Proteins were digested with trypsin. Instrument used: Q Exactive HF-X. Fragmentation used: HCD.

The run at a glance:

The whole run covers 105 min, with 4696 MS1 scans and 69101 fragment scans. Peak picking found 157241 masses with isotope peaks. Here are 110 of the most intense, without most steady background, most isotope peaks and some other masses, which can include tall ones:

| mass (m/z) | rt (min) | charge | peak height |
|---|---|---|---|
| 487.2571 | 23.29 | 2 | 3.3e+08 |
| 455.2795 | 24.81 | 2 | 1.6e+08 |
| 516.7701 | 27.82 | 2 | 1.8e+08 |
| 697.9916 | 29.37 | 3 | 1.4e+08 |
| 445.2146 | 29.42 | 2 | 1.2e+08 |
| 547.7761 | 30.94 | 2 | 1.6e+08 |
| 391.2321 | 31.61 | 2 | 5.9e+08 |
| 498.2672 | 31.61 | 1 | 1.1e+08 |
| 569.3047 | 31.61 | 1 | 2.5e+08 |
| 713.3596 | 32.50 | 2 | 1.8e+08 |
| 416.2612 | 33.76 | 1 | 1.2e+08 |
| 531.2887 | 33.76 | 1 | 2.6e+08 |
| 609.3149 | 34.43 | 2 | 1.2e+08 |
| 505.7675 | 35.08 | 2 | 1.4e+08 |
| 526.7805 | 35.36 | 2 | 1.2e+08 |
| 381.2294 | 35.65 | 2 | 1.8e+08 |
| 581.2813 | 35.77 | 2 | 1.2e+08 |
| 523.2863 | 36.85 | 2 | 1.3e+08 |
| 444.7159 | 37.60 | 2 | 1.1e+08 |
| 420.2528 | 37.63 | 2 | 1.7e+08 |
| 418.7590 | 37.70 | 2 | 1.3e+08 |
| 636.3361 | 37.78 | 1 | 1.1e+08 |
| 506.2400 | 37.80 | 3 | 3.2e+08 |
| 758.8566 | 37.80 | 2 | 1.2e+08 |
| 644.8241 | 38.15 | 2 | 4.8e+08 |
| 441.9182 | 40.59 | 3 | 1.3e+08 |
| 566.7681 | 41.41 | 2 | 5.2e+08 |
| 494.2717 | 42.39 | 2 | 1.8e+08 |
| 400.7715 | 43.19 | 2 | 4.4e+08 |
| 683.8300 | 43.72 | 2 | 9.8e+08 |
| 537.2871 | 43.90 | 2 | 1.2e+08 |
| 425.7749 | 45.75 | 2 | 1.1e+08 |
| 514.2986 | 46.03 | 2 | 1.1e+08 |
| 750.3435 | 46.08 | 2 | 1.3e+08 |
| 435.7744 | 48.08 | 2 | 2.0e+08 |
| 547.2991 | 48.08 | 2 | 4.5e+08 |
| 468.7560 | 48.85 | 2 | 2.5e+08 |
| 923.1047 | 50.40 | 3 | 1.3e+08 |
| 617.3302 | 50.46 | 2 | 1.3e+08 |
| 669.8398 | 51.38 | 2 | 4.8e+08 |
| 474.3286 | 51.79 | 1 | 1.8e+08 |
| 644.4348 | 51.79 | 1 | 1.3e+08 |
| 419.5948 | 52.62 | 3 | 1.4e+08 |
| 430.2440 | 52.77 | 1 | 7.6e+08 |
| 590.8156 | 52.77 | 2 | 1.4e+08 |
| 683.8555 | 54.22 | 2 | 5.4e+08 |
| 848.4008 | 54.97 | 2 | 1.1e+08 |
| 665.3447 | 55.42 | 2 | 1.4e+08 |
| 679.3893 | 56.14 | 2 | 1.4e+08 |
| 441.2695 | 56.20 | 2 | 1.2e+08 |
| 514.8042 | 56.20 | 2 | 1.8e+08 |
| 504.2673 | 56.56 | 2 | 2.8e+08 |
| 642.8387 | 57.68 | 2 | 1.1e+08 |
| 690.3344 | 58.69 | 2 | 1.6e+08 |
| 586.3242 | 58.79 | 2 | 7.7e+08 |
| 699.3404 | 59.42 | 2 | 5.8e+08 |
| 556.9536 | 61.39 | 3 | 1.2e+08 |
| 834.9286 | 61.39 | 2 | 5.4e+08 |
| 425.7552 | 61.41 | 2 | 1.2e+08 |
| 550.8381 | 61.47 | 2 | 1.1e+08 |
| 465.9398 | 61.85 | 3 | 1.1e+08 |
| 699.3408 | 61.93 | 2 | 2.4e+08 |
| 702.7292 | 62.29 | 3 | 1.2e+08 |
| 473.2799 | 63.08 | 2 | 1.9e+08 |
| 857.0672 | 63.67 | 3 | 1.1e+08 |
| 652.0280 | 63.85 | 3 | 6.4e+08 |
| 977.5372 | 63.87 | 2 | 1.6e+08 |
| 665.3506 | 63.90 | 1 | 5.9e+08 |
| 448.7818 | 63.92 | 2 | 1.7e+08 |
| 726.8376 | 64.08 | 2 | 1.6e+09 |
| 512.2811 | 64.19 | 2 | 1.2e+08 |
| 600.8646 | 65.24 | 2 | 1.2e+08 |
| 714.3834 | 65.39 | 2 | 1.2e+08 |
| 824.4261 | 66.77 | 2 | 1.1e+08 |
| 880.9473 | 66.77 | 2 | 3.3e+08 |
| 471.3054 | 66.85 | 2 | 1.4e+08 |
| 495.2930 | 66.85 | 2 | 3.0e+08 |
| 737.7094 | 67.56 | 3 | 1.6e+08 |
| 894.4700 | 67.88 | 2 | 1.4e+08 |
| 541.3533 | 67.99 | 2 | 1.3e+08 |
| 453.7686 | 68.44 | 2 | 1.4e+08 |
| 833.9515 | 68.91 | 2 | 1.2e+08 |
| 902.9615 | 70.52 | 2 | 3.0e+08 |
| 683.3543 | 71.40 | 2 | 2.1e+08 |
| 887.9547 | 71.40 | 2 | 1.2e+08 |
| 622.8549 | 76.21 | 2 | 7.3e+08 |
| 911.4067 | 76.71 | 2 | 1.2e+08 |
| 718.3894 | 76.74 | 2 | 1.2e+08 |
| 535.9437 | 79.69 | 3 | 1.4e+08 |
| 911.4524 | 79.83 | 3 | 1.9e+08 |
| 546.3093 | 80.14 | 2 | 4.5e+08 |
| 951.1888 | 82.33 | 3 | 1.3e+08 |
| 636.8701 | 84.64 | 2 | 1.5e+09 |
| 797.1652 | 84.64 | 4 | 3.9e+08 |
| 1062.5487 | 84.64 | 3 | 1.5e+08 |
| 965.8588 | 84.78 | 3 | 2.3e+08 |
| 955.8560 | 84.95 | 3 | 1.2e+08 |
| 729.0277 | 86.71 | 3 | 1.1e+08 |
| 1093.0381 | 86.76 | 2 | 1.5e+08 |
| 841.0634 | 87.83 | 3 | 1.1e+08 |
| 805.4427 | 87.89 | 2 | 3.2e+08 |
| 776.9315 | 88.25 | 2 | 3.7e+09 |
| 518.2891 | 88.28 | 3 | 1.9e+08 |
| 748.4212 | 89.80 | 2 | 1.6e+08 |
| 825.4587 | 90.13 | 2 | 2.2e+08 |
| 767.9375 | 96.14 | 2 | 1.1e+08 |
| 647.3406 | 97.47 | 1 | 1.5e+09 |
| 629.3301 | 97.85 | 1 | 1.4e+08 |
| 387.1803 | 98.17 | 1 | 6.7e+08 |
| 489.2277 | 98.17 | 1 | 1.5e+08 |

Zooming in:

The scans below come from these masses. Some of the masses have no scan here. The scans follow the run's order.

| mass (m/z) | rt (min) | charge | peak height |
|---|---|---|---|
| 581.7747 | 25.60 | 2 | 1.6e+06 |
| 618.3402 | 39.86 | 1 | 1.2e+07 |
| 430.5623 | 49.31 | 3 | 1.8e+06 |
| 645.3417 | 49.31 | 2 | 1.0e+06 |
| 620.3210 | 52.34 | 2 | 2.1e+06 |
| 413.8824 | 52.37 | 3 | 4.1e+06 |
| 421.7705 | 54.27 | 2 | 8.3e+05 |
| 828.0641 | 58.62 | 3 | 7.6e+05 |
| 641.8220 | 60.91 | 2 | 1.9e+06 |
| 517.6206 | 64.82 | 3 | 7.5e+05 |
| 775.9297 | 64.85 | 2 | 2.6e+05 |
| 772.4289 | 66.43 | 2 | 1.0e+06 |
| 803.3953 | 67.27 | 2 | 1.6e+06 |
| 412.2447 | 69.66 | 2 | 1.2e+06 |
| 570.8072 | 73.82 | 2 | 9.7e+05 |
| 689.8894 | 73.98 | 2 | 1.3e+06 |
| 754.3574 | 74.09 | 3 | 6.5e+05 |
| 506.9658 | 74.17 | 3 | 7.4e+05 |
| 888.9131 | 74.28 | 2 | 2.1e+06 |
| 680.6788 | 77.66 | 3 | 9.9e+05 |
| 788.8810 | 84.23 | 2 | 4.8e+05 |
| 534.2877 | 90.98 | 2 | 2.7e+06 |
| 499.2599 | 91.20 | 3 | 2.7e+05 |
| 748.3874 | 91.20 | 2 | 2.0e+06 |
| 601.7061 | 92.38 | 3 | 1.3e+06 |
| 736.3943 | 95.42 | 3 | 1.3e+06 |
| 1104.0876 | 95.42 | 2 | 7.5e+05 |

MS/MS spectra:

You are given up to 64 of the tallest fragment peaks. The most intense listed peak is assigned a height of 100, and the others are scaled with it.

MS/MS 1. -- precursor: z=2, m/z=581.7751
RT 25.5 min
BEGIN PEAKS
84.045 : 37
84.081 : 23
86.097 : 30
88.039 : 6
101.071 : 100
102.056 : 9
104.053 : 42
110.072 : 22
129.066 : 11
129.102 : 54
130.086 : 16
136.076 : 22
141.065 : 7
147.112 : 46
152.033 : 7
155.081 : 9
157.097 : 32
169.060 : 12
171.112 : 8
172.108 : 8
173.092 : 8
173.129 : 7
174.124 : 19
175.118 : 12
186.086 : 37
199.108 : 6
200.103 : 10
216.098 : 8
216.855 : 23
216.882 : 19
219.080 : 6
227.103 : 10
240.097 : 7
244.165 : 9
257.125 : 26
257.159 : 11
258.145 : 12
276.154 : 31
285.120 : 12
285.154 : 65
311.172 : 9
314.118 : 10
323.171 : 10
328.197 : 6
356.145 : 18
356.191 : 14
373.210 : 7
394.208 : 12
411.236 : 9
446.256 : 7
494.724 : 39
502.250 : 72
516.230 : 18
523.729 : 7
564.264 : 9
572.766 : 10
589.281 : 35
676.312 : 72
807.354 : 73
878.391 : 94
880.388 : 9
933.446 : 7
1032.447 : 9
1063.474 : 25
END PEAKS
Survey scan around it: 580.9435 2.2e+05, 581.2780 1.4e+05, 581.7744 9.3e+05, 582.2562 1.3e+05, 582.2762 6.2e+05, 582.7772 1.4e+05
Leading candidate: VGQAMSSPEEK (99%)
Fragment ions: [(84.045, "immonium E-H2O"), (84.081, "immonium K-NH3"), (101.071, "immonium Q"), (102.056, "immonium E"), (104.053, "immonium M"), (129.102, "a2+"), (130.086, "y1-NH3+"), (147.112, "y1+"), (157.097, "b2+"), (172.108, "internal-QA-CO"), (186.086, "internal-GQ"), (199.108, "internal-PE-CO"), (200.103, "internal-QA"), (219.080, "internal-MS"), (227.103, "internal-PE"), (257.125, "internal-GQA"), (257.159, "a3+"), (258.145, "y2-H2O+"), (276.154, "y2+"), (285.154, "b3+"), (328.197, "a4+"), (356.145, "internal-PEE"), (356.191, "b4+"), (494.724, "y9-H2O++"), (502.250, "y4+"), (523.729, "y10-NH3++"), (572.766, "precursor-H2O++"), (589.281, "y5+"), (676.312, "y6+"), (807.354, "y7+"), (878.391, "y8+"), (1063.474, "y10+")]

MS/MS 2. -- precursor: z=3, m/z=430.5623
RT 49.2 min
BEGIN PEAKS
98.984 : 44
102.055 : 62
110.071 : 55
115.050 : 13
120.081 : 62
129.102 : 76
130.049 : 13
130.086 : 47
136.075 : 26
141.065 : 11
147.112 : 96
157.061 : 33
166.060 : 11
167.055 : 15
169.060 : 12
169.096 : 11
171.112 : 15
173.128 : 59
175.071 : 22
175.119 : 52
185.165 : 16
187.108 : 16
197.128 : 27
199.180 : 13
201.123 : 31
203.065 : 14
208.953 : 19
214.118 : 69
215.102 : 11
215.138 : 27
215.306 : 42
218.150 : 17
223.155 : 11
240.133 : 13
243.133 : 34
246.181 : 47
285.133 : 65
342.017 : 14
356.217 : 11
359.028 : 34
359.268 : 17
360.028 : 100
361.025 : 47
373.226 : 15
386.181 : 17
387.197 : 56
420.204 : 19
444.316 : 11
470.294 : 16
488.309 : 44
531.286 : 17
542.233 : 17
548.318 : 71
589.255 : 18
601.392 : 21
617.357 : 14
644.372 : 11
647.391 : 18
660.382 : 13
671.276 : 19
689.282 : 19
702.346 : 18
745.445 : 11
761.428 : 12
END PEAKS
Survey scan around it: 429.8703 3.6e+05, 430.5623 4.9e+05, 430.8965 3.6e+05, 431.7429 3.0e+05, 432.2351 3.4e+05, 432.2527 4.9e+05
Leading candidate: FHTSSELEIVK (99%)
Fragment ions: [(102.055, "immonium E"), (110.071, "immonium H"), (120.081, "immonium F"), (129.102, "y1-H2O+"), (130.086, "y1-NH3+"), (147.112, "y1+"), (246.181, "y2+"), (285.133, "b2+"), (356.217, "internal-LEI"), (359.268, "y3+"), (386.181, "b3+"), (470.294, "y4-H2O+"), (488.309, "y4+"), (542.233, "b5-H2O+"), (601.392, "y5+"), (671.276, "b6-H2O+"), (689.282, "b6+")]

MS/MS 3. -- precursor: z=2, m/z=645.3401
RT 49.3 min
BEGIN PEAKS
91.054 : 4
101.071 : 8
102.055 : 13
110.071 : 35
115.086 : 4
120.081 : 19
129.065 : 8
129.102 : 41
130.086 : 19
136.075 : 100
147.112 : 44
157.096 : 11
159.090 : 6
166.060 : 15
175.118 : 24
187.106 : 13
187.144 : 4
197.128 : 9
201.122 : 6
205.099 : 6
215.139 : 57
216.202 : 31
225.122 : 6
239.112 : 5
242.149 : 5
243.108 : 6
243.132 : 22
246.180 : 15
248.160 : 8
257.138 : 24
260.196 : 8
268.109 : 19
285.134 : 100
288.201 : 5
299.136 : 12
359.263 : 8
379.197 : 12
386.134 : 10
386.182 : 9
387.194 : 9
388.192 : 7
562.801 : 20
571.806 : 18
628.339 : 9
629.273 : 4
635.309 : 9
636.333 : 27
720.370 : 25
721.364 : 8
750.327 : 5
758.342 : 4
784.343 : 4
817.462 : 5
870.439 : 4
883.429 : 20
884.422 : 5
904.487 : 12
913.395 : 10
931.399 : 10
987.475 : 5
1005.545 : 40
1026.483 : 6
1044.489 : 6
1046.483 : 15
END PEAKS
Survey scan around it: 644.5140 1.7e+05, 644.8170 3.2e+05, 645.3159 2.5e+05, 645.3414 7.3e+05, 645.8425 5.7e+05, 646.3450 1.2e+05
The same neutral mass as scan 2, at another charge and at about the same time. Recurring here: that scan's b2+, b3+, y1+, y2+ and y3+.
Leading candidate: FHTSSELEIVK (99%)
Fragment ions: [(102.055, "immonium E"), (110.071, "immonium H"), (120.081, "immonium F"), (129.102, "y1-H2O+"), (130.086, "y1-NH3+"), (147.112, "y1+"), (215.139, "internal-EL-CO"), (225.122, "internal-EL-H2O"), (239.112, "internal-HT"), (243.132, "internal-EL"), (246.180, "y2+"), (257.138, "a2+"), (285.134, "b2+"), (359.263, "y3+"), (386.182, "b3+"), (562.801, "y10-H2O++"), (571.806, "y10++"), (636.333, "precursor-H2O++"), (784.343, "b7-H2O+"), (817.462, "y7+"), (904.487, "y8+"), (913.395, "b8-H2O+"), (931.399, "b8+"), (1005.545, "y9+"), (1026.483, "b9-H2O+"), (1044.489, "b9+")]

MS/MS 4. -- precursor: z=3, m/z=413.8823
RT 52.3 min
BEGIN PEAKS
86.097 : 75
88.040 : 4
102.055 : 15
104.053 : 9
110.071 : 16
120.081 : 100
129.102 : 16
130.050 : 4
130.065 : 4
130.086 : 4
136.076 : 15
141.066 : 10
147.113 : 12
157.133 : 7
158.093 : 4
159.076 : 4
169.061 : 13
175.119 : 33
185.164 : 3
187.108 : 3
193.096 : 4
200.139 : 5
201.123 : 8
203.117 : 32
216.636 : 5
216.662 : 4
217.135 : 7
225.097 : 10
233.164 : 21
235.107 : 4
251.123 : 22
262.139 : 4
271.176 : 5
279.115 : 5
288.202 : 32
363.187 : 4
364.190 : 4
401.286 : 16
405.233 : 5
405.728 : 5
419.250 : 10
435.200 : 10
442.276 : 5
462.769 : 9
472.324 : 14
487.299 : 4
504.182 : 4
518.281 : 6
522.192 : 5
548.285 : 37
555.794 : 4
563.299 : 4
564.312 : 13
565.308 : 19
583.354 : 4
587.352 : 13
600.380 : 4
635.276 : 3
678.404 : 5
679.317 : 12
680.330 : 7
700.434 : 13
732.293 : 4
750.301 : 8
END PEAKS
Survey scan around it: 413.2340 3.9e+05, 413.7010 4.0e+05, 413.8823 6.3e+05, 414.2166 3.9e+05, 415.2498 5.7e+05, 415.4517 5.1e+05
Leading candidate: EGESHLDALLR (99%)
Fragment ions: [(86.097, "immonium L/I"), (88.040, "immonium D"), (102.055, "a1+"), (110.071, "immonium H"), (158.093, "y1-NH3+"), (159.076, "a2+"), (169.061, "b2-H2O+"), (175.119, "y1+"), (271.176, "y2-NH3+"), (288.202, "y2+"), (401.286, "y3+"), (419.250, "y7++"), (462.769, "y8++"), (472.324, "y4+"), (518.281, "y9-H2O++"), (522.192, "b5-H2O+"), (555.794, "y10++"), (587.352, "y5+"), (635.276, "b6-H2O+"), (700.434, "y6+"), (750.301, "b7-H2O+")]

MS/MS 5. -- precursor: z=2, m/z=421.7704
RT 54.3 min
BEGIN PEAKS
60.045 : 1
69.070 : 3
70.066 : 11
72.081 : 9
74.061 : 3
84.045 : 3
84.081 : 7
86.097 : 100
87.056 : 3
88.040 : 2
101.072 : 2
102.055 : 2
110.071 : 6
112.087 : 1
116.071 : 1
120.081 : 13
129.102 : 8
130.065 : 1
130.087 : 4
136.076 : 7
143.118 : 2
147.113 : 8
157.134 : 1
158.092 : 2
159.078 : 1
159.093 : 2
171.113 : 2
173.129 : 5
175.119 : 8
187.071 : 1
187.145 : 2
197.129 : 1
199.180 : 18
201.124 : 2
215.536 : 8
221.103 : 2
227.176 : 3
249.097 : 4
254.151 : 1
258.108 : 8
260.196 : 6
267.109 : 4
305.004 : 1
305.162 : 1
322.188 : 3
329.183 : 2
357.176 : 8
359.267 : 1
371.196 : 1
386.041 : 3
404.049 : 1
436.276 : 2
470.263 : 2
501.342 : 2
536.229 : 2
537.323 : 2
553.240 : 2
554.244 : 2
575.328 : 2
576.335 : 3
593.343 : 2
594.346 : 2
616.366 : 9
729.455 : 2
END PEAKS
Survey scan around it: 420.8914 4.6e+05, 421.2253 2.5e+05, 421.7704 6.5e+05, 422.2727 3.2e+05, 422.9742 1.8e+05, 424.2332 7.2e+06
Leading candidate: LLDAAVIK (85%) / LLVQEIK (10%)
The evidence is split between these peptides.
Fragment ions (first sequence): [(72.081, "immonium V"), (84.081, "immonium K-NH3"), (86.097, "immonium L/I"), (88.040, "immonium D"), (129.102, "y1-H2O+"), (130.087, "y1-NH3+"), (143.118, "internal-AV-CO"), (147.113, "y1+"), (159.078, "internal-DA-CO"), (171.113, "internal-AV"), (187.071, "internal-DA"), (199.180, "a2+"), (227.176, "b2+"), (258.108, "internal-DAA"), (260.196, "y2+"), (357.176, "internal-DAAV"), (359.267, "y3+"), (371.196, "internal-LDAA"), (501.342, "y5+"), (616.366, "y6+"), (729.455, "y7+")]

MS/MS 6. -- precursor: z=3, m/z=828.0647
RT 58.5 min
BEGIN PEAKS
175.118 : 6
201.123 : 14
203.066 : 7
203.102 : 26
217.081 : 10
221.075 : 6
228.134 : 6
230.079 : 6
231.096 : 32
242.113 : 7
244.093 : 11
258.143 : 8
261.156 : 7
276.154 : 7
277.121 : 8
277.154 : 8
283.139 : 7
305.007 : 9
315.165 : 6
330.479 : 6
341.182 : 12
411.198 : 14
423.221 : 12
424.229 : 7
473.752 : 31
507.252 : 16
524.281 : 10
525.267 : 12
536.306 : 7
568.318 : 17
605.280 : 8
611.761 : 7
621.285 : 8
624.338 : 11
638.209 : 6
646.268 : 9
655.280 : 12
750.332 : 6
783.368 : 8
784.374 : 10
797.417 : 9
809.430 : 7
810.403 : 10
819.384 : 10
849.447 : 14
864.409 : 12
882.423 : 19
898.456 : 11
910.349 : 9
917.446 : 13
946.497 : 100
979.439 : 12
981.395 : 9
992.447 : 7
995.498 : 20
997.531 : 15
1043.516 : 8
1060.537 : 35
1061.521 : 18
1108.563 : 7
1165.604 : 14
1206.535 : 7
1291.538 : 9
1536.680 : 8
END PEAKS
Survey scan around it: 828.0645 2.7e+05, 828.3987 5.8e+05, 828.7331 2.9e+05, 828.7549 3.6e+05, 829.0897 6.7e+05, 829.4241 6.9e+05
Leading candidate: SE[Methyl]YDKQVDENSLNPGQQIFEK (45%) / SEYD[Methyl]KQVDENSLNPGQQIFEK (35%) / SEYDK[Methyl]QVDENSLNPGQQIFEK (5%) / none of these (15%)
The doubt is over which residue is modified.
Fragment ions (first sequence): [(201.123, "internal-SL"), (203.102, "a2+"), (228.134, "internal-QV"), (231.096, "b2+"), (244.093, "internal-EN"), (258.143, "y2-H2O+"), (276.154, "y2+"), (283.139, "internal-PGQ"), (315.165, "internal-NSL"), (411.198, "internal-PGQQ"), (423.221, "y3+"), (473.752, "y8++"), (524.281, "internal-PGQQI"), (536.306, "y4+"), (611.761, "b10++"), (646.268, "b11-H2O++"), (655.280, "b11++"), (849.447, "y7+"), (864.409, "b7+"), (946.497, "y8+"), (979.439, "b8+"), (1043.516, "y9-NH3+"), (1060.537, "y9+"), (1291.538, "b11-H2O+"), (1536.680, "b13+")]

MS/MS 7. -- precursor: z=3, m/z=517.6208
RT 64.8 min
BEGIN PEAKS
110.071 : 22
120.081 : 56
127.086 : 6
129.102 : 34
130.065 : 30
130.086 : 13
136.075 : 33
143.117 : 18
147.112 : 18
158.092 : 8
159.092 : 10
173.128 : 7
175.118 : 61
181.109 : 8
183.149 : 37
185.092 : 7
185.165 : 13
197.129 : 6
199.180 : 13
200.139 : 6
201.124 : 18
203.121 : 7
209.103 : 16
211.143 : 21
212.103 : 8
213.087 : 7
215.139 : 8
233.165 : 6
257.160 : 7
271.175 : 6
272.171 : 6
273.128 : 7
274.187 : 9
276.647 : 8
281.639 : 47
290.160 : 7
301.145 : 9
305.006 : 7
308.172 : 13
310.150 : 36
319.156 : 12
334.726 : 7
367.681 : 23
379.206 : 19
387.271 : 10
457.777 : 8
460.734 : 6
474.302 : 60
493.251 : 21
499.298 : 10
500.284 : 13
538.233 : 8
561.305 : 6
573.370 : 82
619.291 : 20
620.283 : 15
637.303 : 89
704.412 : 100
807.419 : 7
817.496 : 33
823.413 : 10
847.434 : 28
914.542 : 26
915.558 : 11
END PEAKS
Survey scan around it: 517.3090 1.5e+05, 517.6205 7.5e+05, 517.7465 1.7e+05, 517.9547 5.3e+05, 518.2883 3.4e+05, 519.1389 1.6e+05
Leading candidate: HAVANSGPLMVSLVR (99%)
Fragment ions: [(110.071, "immonium H"), (158.092, "y1-NH3+"), (173.128, "internal-SL-CO"), (175.118, "y1+"), (181.109, "a2+"), (183.149, "internal-PL-CO"), (201.124, "internal-SL"), (209.103, "b2+"), (211.143, "internal-PL"), (257.160, "y2-NH3+"), (274.187, "y2+"), (281.639, "b6-H2O++"), (290.160, "b3-H2O+"), (308.172, "b3+"), (310.150, "b7-H2O++"), (319.156, "b7++"), (367.681, "b8++"), (379.206, "b4+"), (387.271, "y3+"), (457.777, "y8++"), (474.302, "y4+"), (493.251, "b5+"), (573.370, "y5+"), (619.291, "b7-H2O+"), (620.283, "b7-NH3+"), (637.303, "b7+"), (704.412, "y6+"), (817.496, "y7+"), (847.434, "b9+"), (914.542, "y8+")]

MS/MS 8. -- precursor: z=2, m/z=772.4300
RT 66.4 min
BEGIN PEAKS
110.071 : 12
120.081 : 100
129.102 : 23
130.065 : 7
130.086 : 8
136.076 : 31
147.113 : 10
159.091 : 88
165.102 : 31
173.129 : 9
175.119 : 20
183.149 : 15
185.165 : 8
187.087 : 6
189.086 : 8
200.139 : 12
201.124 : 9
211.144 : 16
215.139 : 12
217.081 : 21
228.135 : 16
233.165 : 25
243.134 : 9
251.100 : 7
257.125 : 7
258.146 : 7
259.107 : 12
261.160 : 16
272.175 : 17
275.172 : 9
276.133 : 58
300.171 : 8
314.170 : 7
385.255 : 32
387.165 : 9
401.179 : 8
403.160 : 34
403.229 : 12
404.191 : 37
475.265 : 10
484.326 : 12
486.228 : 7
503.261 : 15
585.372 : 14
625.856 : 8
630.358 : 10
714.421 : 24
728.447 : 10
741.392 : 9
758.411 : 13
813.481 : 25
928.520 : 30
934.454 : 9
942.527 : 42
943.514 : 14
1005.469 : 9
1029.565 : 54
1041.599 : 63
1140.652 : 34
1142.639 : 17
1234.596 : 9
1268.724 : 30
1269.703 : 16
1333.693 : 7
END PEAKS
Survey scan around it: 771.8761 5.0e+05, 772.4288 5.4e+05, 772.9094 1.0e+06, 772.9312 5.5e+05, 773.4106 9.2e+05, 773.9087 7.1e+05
Leading candidate: FQQVVEVETLPVR (99%)
Fragment ions: [(120.081, "immonium F"), (175.119, "y1+"), (183.149, "internal-LP-CO"), (200.139, "internal-QV-CO"), (211.144, "internal-LP"), (215.139, "internal-TL"), (228.135, "internal-QV"), (257.125, "internal-QQ"), (259.107, "b2-NH3+"), (276.133, "b2+"), (387.165, "b3-NH3+"), (404.191, "b3+"), (475.265, "a4+"), (484.326, "y4+"), (486.228, "b4-NH3+"), (503.261, "b4+"), (585.372, "y5+"), (625.856, "y11-H2O++"), (714.421, "y6+"), (813.481, "y7+"), (942.527, "y8+"), (1041.599, "y9+"), (1140.652, "y10+"), (1268.724, "y11+")]

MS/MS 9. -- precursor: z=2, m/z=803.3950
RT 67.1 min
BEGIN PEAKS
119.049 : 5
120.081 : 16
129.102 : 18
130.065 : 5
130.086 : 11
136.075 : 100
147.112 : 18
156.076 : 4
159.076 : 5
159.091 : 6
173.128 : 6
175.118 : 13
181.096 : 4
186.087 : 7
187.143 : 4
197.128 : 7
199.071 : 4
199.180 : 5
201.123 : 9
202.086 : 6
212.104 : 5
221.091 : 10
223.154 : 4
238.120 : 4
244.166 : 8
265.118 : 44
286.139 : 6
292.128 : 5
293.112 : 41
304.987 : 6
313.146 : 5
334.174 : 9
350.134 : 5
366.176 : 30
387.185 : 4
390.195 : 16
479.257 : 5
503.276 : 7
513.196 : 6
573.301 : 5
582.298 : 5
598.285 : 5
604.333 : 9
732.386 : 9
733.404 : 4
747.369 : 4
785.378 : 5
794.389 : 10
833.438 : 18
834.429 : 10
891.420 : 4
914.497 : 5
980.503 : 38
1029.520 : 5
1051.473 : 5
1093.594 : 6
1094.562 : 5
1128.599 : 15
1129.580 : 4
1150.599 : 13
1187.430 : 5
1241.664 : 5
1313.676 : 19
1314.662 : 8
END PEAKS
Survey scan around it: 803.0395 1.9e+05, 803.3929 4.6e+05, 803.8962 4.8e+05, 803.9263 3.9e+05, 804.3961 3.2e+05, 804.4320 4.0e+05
Leading candidate: YEYGIFTQTINEK (99%)
Fragment ions: [(120.081, "immonium F"), (129.102, "y1-H2O+"), (130.086, "y1-NH3+"), (136.075, "immonium Y"), (147.112, "y1+"), (221.091, "internal-YG"), (265.118, "a2+"), (293.112, "b2+"), (334.174, "internal-YGI"), (350.134, "internal-EYG"), (390.195, "y3+"), (503.276, "y4+"), (513.196, "b4+"), (604.333, "y5+"), (732.386, "y6+"), (794.389, "precursor-H2O++"), (833.438, "y7+"), (980.503, "y8+"), (1093.594, "y9+"), (1150.599, "y10+"), (1313.676, "y11+")]

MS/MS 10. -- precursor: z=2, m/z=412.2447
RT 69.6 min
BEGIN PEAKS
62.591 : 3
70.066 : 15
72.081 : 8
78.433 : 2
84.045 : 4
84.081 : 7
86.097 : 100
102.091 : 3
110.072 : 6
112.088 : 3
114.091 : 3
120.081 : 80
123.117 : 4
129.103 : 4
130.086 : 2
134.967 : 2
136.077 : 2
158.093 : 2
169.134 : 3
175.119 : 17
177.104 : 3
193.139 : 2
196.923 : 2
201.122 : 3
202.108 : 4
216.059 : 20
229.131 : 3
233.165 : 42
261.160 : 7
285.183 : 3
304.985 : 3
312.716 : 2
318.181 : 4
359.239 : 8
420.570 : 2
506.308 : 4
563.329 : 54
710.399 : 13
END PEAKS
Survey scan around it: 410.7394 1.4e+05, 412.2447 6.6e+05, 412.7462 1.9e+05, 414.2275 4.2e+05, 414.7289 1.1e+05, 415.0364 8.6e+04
Leading candidate: LFGFIAR (98%)
Fragment ions: [(86.097, "immonium L/I"), (112.088, "immonium R-NH3"), (120.081, "immonium F"), (158.093, "y1-NH3+"), (175.119, "y1+"), (229.131, "y2-NH3+"), (233.165, "a2+"), (261.160, "b2+"), (318.181, "b3+"), (359.239, "y3+"), (506.308, "y4+"), (563.329, "y5+"), (710.399, "y6+")]

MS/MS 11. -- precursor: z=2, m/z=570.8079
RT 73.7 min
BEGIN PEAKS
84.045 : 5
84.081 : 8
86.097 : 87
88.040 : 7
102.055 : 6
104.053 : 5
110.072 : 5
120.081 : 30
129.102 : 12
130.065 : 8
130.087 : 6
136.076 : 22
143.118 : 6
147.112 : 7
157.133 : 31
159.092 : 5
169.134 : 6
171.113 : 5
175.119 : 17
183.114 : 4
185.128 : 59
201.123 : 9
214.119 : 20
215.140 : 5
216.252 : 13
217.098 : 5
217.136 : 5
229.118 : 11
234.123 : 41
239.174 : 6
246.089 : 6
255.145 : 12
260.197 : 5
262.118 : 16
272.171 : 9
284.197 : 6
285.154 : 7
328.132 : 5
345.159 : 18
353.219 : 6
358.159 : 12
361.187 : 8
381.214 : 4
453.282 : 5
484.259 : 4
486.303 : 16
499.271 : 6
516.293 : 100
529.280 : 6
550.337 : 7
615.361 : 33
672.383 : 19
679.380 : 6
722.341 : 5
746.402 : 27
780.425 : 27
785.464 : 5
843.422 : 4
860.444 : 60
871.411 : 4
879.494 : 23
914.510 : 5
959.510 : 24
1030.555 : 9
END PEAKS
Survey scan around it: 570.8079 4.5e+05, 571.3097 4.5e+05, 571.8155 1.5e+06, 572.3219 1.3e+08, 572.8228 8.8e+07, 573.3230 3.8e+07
Leading candidate: NFVTELVYR (99%)
Fragment ions: [(84.045, "immonium E-H2O"), (86.097, "immonium L/I"), (102.055, "immonium E"), (120.081, "immonium F"), (136.076, "immonium Y"), (175.119, "y1+"), (234.123, "a2+"), (262.118, "b2+"), (361.187, "b3+"), (550.337, "y4+"), (679.380, "y5+"), (780.425, "y6+"), (879.494, "y7+")]

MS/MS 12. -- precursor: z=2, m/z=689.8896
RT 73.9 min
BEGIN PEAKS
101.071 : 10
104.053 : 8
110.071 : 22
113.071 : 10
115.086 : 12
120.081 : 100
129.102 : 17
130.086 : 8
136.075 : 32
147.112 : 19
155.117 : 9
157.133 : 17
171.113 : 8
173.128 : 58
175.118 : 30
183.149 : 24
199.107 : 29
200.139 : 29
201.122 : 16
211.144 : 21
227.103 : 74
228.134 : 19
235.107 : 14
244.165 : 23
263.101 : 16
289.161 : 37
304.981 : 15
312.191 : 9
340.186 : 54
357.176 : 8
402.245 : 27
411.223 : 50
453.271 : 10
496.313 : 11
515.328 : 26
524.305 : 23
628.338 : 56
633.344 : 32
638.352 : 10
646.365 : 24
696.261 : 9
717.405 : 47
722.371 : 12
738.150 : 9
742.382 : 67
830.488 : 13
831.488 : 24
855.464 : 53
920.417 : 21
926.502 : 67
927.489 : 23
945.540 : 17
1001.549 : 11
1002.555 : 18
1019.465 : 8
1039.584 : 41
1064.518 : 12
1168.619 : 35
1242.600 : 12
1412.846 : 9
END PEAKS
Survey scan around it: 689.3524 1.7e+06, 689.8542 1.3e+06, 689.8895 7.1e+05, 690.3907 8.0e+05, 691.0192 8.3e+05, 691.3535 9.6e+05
Leading candidate: IPELAINPLNER (98%)
Fragment ions: [(175.118, "y1+"), (183.149, "a2+"), (211.144, "b2+"), (312.191, "a3+"), (340.186, "b3+"), (357.176, "internal-LNE"), (411.223, "internal-PELA"), (453.271, "b4+"), (496.313, "a5+"), (524.305, "b5+"), (628.338, "y5+"), (633.344, "y11++"), (638.352, "internal-PELAIN"), (742.382, "y6+"), (855.464, "y7+"), (926.502, "y8+"), (1039.584, "y9+"), (1168.619, "y10+")]
Probably mixed in: FDNGNLAMIIGGR (2+), giving b2+ 263.101, y3+ 289.161, y4+ 402.245, y5+ 515.328, y6+ 646.365, y7+ 717.405, y8+ 830.488, y10+ 1001.549

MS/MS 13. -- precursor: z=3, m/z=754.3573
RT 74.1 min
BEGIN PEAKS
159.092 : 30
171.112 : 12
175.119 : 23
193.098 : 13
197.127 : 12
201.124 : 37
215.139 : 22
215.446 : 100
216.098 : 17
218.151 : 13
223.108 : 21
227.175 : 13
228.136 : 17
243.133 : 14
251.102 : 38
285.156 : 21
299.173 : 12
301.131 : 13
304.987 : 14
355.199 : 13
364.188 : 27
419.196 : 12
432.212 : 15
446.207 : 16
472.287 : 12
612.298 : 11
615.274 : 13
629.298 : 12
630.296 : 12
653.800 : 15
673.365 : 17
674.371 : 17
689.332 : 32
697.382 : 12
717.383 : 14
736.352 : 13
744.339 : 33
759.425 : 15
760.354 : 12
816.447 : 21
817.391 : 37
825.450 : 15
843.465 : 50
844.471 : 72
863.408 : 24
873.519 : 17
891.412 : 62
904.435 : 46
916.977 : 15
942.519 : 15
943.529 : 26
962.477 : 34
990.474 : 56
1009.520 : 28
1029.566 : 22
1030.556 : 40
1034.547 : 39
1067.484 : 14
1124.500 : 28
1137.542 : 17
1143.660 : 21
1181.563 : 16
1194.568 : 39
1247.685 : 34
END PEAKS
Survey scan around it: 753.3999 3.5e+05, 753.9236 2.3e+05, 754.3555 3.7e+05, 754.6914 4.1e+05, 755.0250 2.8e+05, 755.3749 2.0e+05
Leading candidate: NFRPDNFVFGYSGAGNNWAK (99%)
Fragment ions: [(159.092, "immonium W"), (201.124, "y2-NH3+"), (216.098, "internal-SGA"), (218.151, "y2+"), (446.207, "b7++"), (630.296, "b5+"), (689.332, "y6+"), (744.339, "b6+"), (817.391, "y8+"), (863.408, "a7+"), (891.412, "b7+"), (962.477, "a8+"), (990.474, "b8+"), (1067.484, "y10+"), (1124.500, "y11+"), (1137.542, "b9+"), (1194.568, "b10+")]

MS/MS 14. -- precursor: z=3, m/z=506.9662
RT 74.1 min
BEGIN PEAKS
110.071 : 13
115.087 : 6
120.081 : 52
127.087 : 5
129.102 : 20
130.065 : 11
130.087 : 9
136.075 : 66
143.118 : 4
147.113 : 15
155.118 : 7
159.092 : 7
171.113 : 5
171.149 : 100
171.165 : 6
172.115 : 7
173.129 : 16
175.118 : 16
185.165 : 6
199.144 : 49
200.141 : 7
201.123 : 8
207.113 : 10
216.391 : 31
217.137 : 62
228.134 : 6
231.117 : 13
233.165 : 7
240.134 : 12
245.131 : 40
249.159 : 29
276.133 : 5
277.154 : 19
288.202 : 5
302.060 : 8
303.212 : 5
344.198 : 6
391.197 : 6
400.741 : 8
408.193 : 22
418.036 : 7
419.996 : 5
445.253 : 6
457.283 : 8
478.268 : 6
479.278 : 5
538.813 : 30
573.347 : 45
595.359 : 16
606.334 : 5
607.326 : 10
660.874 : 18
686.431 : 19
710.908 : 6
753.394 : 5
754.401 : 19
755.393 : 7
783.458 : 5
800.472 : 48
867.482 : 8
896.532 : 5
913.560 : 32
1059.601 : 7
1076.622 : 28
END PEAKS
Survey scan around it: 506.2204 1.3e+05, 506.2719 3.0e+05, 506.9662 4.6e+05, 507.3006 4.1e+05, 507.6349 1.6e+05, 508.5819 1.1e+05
Leading candidate: VVMLYLNLGNVRK (99%)
Fragment ions: [(129.102, "y1-H2O+"), (130.087, "y1-NH3+"), (136.075, "immonium Y"), (143.118, "internal-LG-CO"), (147.113, "y1+"), (171.113, "internal-LG"), (171.149, "a2+"), (199.144, "b2+"), (200.141, "internal-LN-CO"), (217.137, "internal-ML-CO"), (228.134, "internal-LN"), (231.117, "internal-VM"), (245.131, "internal-ML"), (249.159, "internal-LY-CO"), (277.154, "internal-LY"), (303.212, "y2+"), (344.198, "internal-VML"), (391.197, "internal-YLN"), (400.741, "y7++"), (408.193, "internal-MLY"), (457.283, "y8++"), (538.813, "y9++"), (573.347, "y5+"), (595.359, "y10++"), (606.334, "b5+"), (660.874, "y11++"), (686.431, "y6+"), (800.472, "y7+"), (896.532, "y8-NH3+"), (913.560, "y8+"), (1059.601, "y9-NH3+"), (1076.622, "y9+")]

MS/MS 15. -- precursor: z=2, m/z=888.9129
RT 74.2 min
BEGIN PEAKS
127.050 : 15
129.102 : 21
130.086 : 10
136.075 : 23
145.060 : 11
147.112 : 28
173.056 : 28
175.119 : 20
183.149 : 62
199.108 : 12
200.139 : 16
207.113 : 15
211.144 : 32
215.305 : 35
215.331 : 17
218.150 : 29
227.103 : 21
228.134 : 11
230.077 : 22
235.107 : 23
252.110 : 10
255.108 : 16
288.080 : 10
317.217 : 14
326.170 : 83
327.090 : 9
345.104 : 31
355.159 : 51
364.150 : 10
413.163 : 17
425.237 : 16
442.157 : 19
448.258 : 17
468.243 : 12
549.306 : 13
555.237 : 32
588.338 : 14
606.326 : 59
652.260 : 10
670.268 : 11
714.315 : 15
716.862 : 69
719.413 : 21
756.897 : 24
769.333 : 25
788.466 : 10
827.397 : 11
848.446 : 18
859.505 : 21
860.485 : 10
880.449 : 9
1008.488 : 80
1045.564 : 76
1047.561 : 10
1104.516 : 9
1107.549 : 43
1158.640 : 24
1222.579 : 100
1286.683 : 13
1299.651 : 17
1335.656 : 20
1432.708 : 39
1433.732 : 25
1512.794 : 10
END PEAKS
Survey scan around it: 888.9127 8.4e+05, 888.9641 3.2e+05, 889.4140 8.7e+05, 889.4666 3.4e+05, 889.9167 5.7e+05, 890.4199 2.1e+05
Leading candidate: GDGDPIDVC[Carbamidomethyl]EIGTMVAK (99%)
Fragment ions: [(129.102, "y1-H2O+"), (130.086, "y1-NH3+"), (145.060, "a2+"), (147.112, "y1+"), (173.056, "b2+"), (183.149, "internal-PI-CO"), (200.139, "y2-H2O+"), (211.144, "internal-PI"), (218.150, "y2+"), (230.077, "b3+"), (288.080, "internal-DGD"), (317.217, "y3+"), (326.170, "internal-DPI"), (327.090, "b4-H2O+"), (345.104, "b4+"), (425.237, "internal-PIDV"), (442.157, "b5+"), (448.258, "y4+"), (549.306, "y5+"), (555.237, "b6+"), (606.326, "y6+"), (652.260, "b7-H2O+"), (670.268, "b7+"), (714.315, "internal-PIDVC[Carbamidomethyl]E"), (716.862, "y13++"), (719.413, "y7+"), (769.333, "b8+"), (848.446, "y8+"), (1008.488, "y9+"), (1107.549, "y10+"), (1222.579, "y11+"), (1335.656, "y12+"), (1432.708, "y13+")]
Probably mixed in: YTPEQIGEATVTALQR (2+), giving y1+ 175.119, y7+ 788.466, y10+ 1045.564, y11+ 1158.640, y14+ 1512.794

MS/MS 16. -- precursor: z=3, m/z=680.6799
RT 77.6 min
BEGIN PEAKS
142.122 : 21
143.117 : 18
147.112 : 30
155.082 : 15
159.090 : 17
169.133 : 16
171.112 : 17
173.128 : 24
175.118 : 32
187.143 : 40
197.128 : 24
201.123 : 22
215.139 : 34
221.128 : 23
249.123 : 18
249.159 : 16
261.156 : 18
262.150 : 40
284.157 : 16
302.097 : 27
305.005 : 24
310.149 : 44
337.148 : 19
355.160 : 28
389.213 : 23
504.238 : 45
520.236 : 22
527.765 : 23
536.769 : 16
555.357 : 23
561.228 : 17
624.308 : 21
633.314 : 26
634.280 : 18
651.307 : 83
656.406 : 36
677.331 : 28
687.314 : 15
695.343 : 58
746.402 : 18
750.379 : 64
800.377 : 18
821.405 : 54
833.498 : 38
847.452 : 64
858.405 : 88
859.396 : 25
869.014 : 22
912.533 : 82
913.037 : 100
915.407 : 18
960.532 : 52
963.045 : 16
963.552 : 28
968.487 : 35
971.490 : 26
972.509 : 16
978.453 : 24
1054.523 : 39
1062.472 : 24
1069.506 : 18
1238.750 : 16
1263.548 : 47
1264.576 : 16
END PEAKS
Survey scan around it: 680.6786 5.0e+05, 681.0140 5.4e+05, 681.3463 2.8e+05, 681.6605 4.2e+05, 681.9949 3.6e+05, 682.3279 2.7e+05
Leading candidate: TAHINSAYLTFAVFDQNK (99%)
Fragment ions: [(147.112, "y1+"), (155.082, "b2-H2O+"), (261.156, "y2+"), (310.149, "b3+"), (389.213, "y3+"), (504.238, "y4+"), (527.765, "b10-H2O++"), (536.769, "b10++"), (624.308, "b6+"), (634.280, "y5-NH3+"), (651.307, "y5+"), (677.331, "b7-H2O+"), (695.343, "b7+"), (750.379, "y6+"), (821.405, "y7+"), (858.405, "b8+"), (968.487, "y8+"), (971.490, "b9+"), (1054.523, "b10-H2O+")]

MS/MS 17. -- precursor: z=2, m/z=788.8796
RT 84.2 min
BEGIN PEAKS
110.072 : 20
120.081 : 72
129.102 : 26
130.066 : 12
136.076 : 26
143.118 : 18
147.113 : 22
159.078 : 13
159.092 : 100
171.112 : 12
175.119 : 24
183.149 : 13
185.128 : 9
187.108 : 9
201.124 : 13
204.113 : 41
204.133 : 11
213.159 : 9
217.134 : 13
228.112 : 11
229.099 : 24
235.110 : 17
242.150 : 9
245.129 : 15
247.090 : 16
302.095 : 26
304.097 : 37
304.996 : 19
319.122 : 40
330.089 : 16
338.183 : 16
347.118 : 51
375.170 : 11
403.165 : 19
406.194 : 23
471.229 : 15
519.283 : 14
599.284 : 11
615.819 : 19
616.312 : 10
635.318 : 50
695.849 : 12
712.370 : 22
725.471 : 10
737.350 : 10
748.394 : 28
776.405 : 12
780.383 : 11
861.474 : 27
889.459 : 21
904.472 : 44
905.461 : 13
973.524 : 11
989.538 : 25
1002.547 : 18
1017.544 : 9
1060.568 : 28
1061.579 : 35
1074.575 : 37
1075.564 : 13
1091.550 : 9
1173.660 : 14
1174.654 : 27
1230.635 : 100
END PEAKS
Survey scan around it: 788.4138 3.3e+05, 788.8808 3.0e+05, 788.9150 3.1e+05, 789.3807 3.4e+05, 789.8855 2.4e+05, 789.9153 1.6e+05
Leading candidate: WC[Carbamidomethyl]PMIEQIISDGK (99%)
Fragment ions: [(129.102, "y1-H2O+"), (147.113, "y1+"), (159.092, "immonium W"), (187.108, "y2-NH3+"), (204.133, "y2+"), (319.122, "a2+"), (347.118, "b2+"), (406.194, "y4+"), (471.229, "internal-PMIE"), (519.283, "y5+"), (599.284, "internal-PMIEQ"), (615.819, "y11++"), (695.849, "y12++"), (712.370, "internal-PMIEQI"), (889.459, "y8+"), (1002.547, "y9+"), (1230.635, "y11+")]

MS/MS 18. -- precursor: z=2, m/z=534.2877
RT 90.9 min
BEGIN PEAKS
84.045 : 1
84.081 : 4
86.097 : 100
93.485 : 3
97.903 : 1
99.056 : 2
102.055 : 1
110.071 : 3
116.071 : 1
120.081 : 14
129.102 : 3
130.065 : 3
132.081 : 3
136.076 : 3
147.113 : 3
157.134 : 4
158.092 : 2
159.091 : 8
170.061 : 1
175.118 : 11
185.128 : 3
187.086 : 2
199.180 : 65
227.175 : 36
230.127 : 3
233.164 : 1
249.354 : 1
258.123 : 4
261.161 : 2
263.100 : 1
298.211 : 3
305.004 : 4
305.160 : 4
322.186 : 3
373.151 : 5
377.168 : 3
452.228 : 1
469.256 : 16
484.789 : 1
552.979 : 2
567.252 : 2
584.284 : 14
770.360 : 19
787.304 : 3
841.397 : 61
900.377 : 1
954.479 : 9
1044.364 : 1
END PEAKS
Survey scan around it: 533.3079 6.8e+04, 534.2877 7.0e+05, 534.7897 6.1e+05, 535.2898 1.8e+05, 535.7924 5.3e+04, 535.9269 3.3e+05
Leading candidate: LLAWDFFR (99%)
Fragment ions: [(86.097, "immonium L/I"), (120.081, "immonium F"), (157.134, "internal-LA-CO"), (158.092, "y1-NH3+"), (159.091, "immonium W"), (175.118, "y1+"), (185.128, "internal-LA"), (199.180, "a2+"), (227.175, "b2+"), (230.127, "internal-AW-CO"), (258.123, "internal-AW"), (263.100, "internal-DF"), (298.211, "b3+"), (305.160, "y2-NH3+"), (322.186, "y2+"), (373.151, "internal-AWD"), (377.168, "y5-NH3++"), (452.228, "y3-NH3+"), (469.256, "y3+"), (567.252, "y4-NH3+"), (584.284, "y4+"), (770.360, "y5+"), (841.397, "y6+"), (954.479, "y7+")]

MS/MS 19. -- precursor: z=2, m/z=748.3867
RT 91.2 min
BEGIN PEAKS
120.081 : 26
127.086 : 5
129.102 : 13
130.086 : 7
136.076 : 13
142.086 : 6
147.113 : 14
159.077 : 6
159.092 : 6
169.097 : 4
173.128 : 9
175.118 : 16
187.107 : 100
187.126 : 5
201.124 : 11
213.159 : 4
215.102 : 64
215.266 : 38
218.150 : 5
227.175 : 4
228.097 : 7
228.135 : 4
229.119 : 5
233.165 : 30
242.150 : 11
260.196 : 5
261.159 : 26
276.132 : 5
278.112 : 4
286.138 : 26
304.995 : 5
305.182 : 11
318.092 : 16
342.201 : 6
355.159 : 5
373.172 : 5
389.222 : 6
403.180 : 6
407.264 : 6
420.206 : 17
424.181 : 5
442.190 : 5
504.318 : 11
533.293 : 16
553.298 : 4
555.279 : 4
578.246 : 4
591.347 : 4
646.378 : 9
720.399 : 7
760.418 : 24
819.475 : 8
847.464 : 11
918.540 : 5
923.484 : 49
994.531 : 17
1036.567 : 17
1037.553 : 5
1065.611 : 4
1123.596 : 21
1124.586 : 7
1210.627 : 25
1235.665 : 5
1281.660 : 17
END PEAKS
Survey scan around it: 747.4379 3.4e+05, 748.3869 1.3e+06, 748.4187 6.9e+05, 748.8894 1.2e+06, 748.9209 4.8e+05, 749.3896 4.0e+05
Leading candidate: DVASSLYNLLDSAK (99%)
Fragment ions: [(129.102, "y1-H2O+"), (130.086, "y1-NH3+"), (136.076, "immonium Y"), (147.113, "y1+"), (159.077, "internal-AS"), (187.107, "a2+"), (201.124, "y2-NH3+"), (215.102, "b2+"), (218.150, "y2+"), (227.175, "internal-LL"), (228.135, "internal-NL"), (229.119, "internal-LD"), (278.112, "internal-YN"), (286.138, "b3+"), (305.182, "y3+"), (342.201, "internal-LLD"), (355.159, "b4-H2O+"), (373.172, "b4+"), (403.180, "y4-NH3+"), (420.206, "y4+"), (442.190, "b5-H2O+"), (533.293, "y5+"), (553.298, "y10-H2O++"), (555.279, "b6-H2O+"), (646.378, "y6+"), (760.418, "y7+"), (923.484, "y8+"), (1036.567, "y9+"), (1123.596, "y10+"), (1210.627, "y11+"), (1281.660, "y12+")]

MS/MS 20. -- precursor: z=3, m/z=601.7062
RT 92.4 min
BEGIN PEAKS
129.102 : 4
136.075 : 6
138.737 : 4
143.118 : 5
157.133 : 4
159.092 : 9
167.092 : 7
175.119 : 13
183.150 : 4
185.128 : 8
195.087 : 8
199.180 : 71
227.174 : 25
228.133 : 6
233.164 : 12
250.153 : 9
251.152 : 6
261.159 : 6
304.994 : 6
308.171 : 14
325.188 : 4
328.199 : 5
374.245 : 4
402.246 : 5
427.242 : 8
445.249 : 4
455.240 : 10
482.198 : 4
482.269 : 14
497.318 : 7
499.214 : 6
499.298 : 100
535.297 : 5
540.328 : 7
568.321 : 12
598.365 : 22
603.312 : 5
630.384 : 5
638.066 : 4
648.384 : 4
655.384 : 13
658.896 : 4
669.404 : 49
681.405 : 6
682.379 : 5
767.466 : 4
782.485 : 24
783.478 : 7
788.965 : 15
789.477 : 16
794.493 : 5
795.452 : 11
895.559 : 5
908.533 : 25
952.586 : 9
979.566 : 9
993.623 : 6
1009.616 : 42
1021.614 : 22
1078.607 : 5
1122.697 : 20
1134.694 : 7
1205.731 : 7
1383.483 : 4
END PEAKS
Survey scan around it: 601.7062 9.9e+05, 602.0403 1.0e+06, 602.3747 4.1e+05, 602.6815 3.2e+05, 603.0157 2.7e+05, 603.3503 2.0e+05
Leading candidate: LIFIGHLGGILAVPNLR (99%)
Fragment ions: [(157.133, "internal-LA-CO"), (167.092, "internal-GH-CO"), (175.119, "y1+"), (185.128, "internal-LA"), (195.087, "internal-GH"), (199.180, "a2+"), (227.174, "b2+"), (228.133, "internal-NL"), (233.164, "internal-IF-CO"), (250.153, "y4++"), (251.152, "internal-HL"), (261.159, "internal-IF"), (308.171, "internal-IGH"), (325.188, "internal-PNL"), (374.245, "b3+"), (402.246, "y3+"), (455.240, "internal-FIGH"), (482.269, "y4-NH3+"), (499.298, "y4+"), (598.365, "y5+"), (630.384, "y12++"), (658.896, "y13++"), (669.404, "y6+"), (681.405, "b6+"), (782.485, "y7+"), (788.965, "y15++"), (794.493, "b7+"), (895.559, "y8+"), (908.533, "b9+"), (952.586, "y9+"), (993.623, "a10+"), (1009.616, "y10+"), (1021.614, "b10+"), (1122.697, "y11+"), (1134.694, "b11+"), (1205.731, "b12+")]

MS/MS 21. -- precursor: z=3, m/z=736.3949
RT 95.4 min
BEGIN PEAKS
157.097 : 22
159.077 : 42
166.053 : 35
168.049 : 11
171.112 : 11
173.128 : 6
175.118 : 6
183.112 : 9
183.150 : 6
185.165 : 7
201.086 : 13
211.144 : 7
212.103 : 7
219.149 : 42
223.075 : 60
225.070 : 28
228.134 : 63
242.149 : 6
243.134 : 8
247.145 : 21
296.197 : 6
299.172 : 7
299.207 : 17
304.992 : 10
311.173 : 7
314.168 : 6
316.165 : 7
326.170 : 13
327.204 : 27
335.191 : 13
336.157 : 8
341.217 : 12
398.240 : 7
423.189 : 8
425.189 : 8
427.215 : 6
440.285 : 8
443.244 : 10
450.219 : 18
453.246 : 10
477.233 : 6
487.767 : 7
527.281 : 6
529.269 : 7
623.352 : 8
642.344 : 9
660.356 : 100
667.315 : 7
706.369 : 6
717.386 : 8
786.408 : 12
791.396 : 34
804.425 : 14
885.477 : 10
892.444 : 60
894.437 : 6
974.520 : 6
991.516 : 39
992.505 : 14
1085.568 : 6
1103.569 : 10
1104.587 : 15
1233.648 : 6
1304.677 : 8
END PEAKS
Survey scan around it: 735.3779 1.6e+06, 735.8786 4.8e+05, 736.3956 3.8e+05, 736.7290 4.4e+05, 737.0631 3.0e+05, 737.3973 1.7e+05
Leading candidate: FVSAGLAASVAEIVTMPIDTSK (99%)
Fragment ions: [(159.077, "internal-SA"), (171.112, "internal-GL"), (183.150, "internal-PI-CO"), (201.086, "internal-AE"), (211.144, "internal-PI"), (219.149, "a2+"), (242.149, "internal-AGL"), (243.134, "internal-EI"), (247.145, "b2+"), (314.168, "internal-AEI"), (316.165, "b3-H2O+"), (326.170, "internal-PID"), (335.191, "y3+"), (450.219, "y4+"), (642.344, "y6-H2O+"), (660.356, "y6+"), (717.386, "b8+"), (786.408, "b9-H2O+"), (791.396, "y7+"), (804.425, "b9+"), (885.477, "b10-H2O+"), (892.444, "y8+"), (974.520, "b11+"), (991.516, "y9+"), (1085.568, "b12-H2O+"), (1103.569, "b12+"), (1104.587, "y10+"), (1233.648, "y11+"), (1304.677, "y12+")]

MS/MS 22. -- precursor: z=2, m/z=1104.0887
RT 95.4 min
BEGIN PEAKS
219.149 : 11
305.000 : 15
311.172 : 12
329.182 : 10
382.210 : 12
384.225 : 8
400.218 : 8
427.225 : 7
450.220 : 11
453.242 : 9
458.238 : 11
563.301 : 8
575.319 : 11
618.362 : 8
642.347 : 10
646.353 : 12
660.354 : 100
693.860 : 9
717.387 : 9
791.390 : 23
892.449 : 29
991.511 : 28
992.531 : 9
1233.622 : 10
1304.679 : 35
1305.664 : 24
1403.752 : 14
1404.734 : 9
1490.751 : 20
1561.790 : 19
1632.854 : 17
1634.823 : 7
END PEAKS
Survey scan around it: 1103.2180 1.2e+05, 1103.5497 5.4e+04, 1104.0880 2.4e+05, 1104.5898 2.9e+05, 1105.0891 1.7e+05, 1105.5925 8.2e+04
The same neutral mass as scan 21, at another charge and at about the same time. Shared peaks include scan 21's b8+, y4+, y6+, y7+, y8+, y9+, y11+ and y12+.
Leading candidate: FVSAGLAASVAEIVTMPIDTSK (99%)
Fragment ions: [(219.149, "a2+"), (329.182, "internal-SAGL"), (450.220, "y4+"), (563.301, "y5+"), (575.319, "b6+"), (618.362, "a7+"), (642.347, "y6-H2O+"), (646.353, "b7+"), (660.354, "y6+"), (693.860, "y13-NH3++"), (717.387, "b8+"), (791.390, "y7+"), (892.449, "y8+"), (991.511, "y9+"), (1233.622, "y11+"), (1304.679, "y12+"), (1403.752, "y13+"), (1490.751, "y14+"), (1561.790, "y15+"), (1632.854, "y16+")]

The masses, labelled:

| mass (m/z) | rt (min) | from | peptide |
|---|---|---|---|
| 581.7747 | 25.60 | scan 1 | VGQAMSSPEEK |
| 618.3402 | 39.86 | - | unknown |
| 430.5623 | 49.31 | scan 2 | FHTSSELEIVK |
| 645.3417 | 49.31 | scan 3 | FHTSSELEIVK |
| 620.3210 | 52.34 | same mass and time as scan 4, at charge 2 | EGESHLDALLR |
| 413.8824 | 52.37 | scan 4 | EGESHLDALLR |
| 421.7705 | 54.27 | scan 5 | LLDAAVIK |
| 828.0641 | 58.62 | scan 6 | SE[Methyl]YDKQVDENSLNPGQQIFEK (site uncertain) |
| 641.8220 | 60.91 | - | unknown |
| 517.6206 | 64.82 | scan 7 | HAVANSGPLMVSLVR |
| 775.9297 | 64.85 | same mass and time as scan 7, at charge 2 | HAVANSGPLMVSLVR |
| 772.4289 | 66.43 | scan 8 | FQQVVEVETLPVR |
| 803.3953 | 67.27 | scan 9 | YEYGIFTQTINEK |
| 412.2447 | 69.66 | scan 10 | LFGFIAR |
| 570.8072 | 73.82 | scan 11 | NFVTELVYR |
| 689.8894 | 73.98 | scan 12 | IPELAINPLNER |
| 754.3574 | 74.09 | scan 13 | NFRPDNFVFGYSGAGNNWAK |
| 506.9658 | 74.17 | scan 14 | VVMLYLNLGNVRK |
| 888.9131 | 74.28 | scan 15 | GDGDPIDVC[Carbamidomethyl]EIGTMVAK |
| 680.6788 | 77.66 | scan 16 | TAHINSAYLTFAVFDQNK |
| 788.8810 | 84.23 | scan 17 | WC[Carbamidomethyl]PMIEQIISDGK |
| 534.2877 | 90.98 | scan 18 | LLAWDFFR |
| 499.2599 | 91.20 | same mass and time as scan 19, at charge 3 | DVASSLYNLLDSAK |
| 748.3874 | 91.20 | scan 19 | DVASSLYNLLDSAK |
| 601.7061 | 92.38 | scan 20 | LIFIGHLGGILAVPNLR |
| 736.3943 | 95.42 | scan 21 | FVSAGLAASVAEIVTMPIDTSK |
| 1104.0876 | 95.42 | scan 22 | FVSAGLAASVAEIVTMPIDTSK |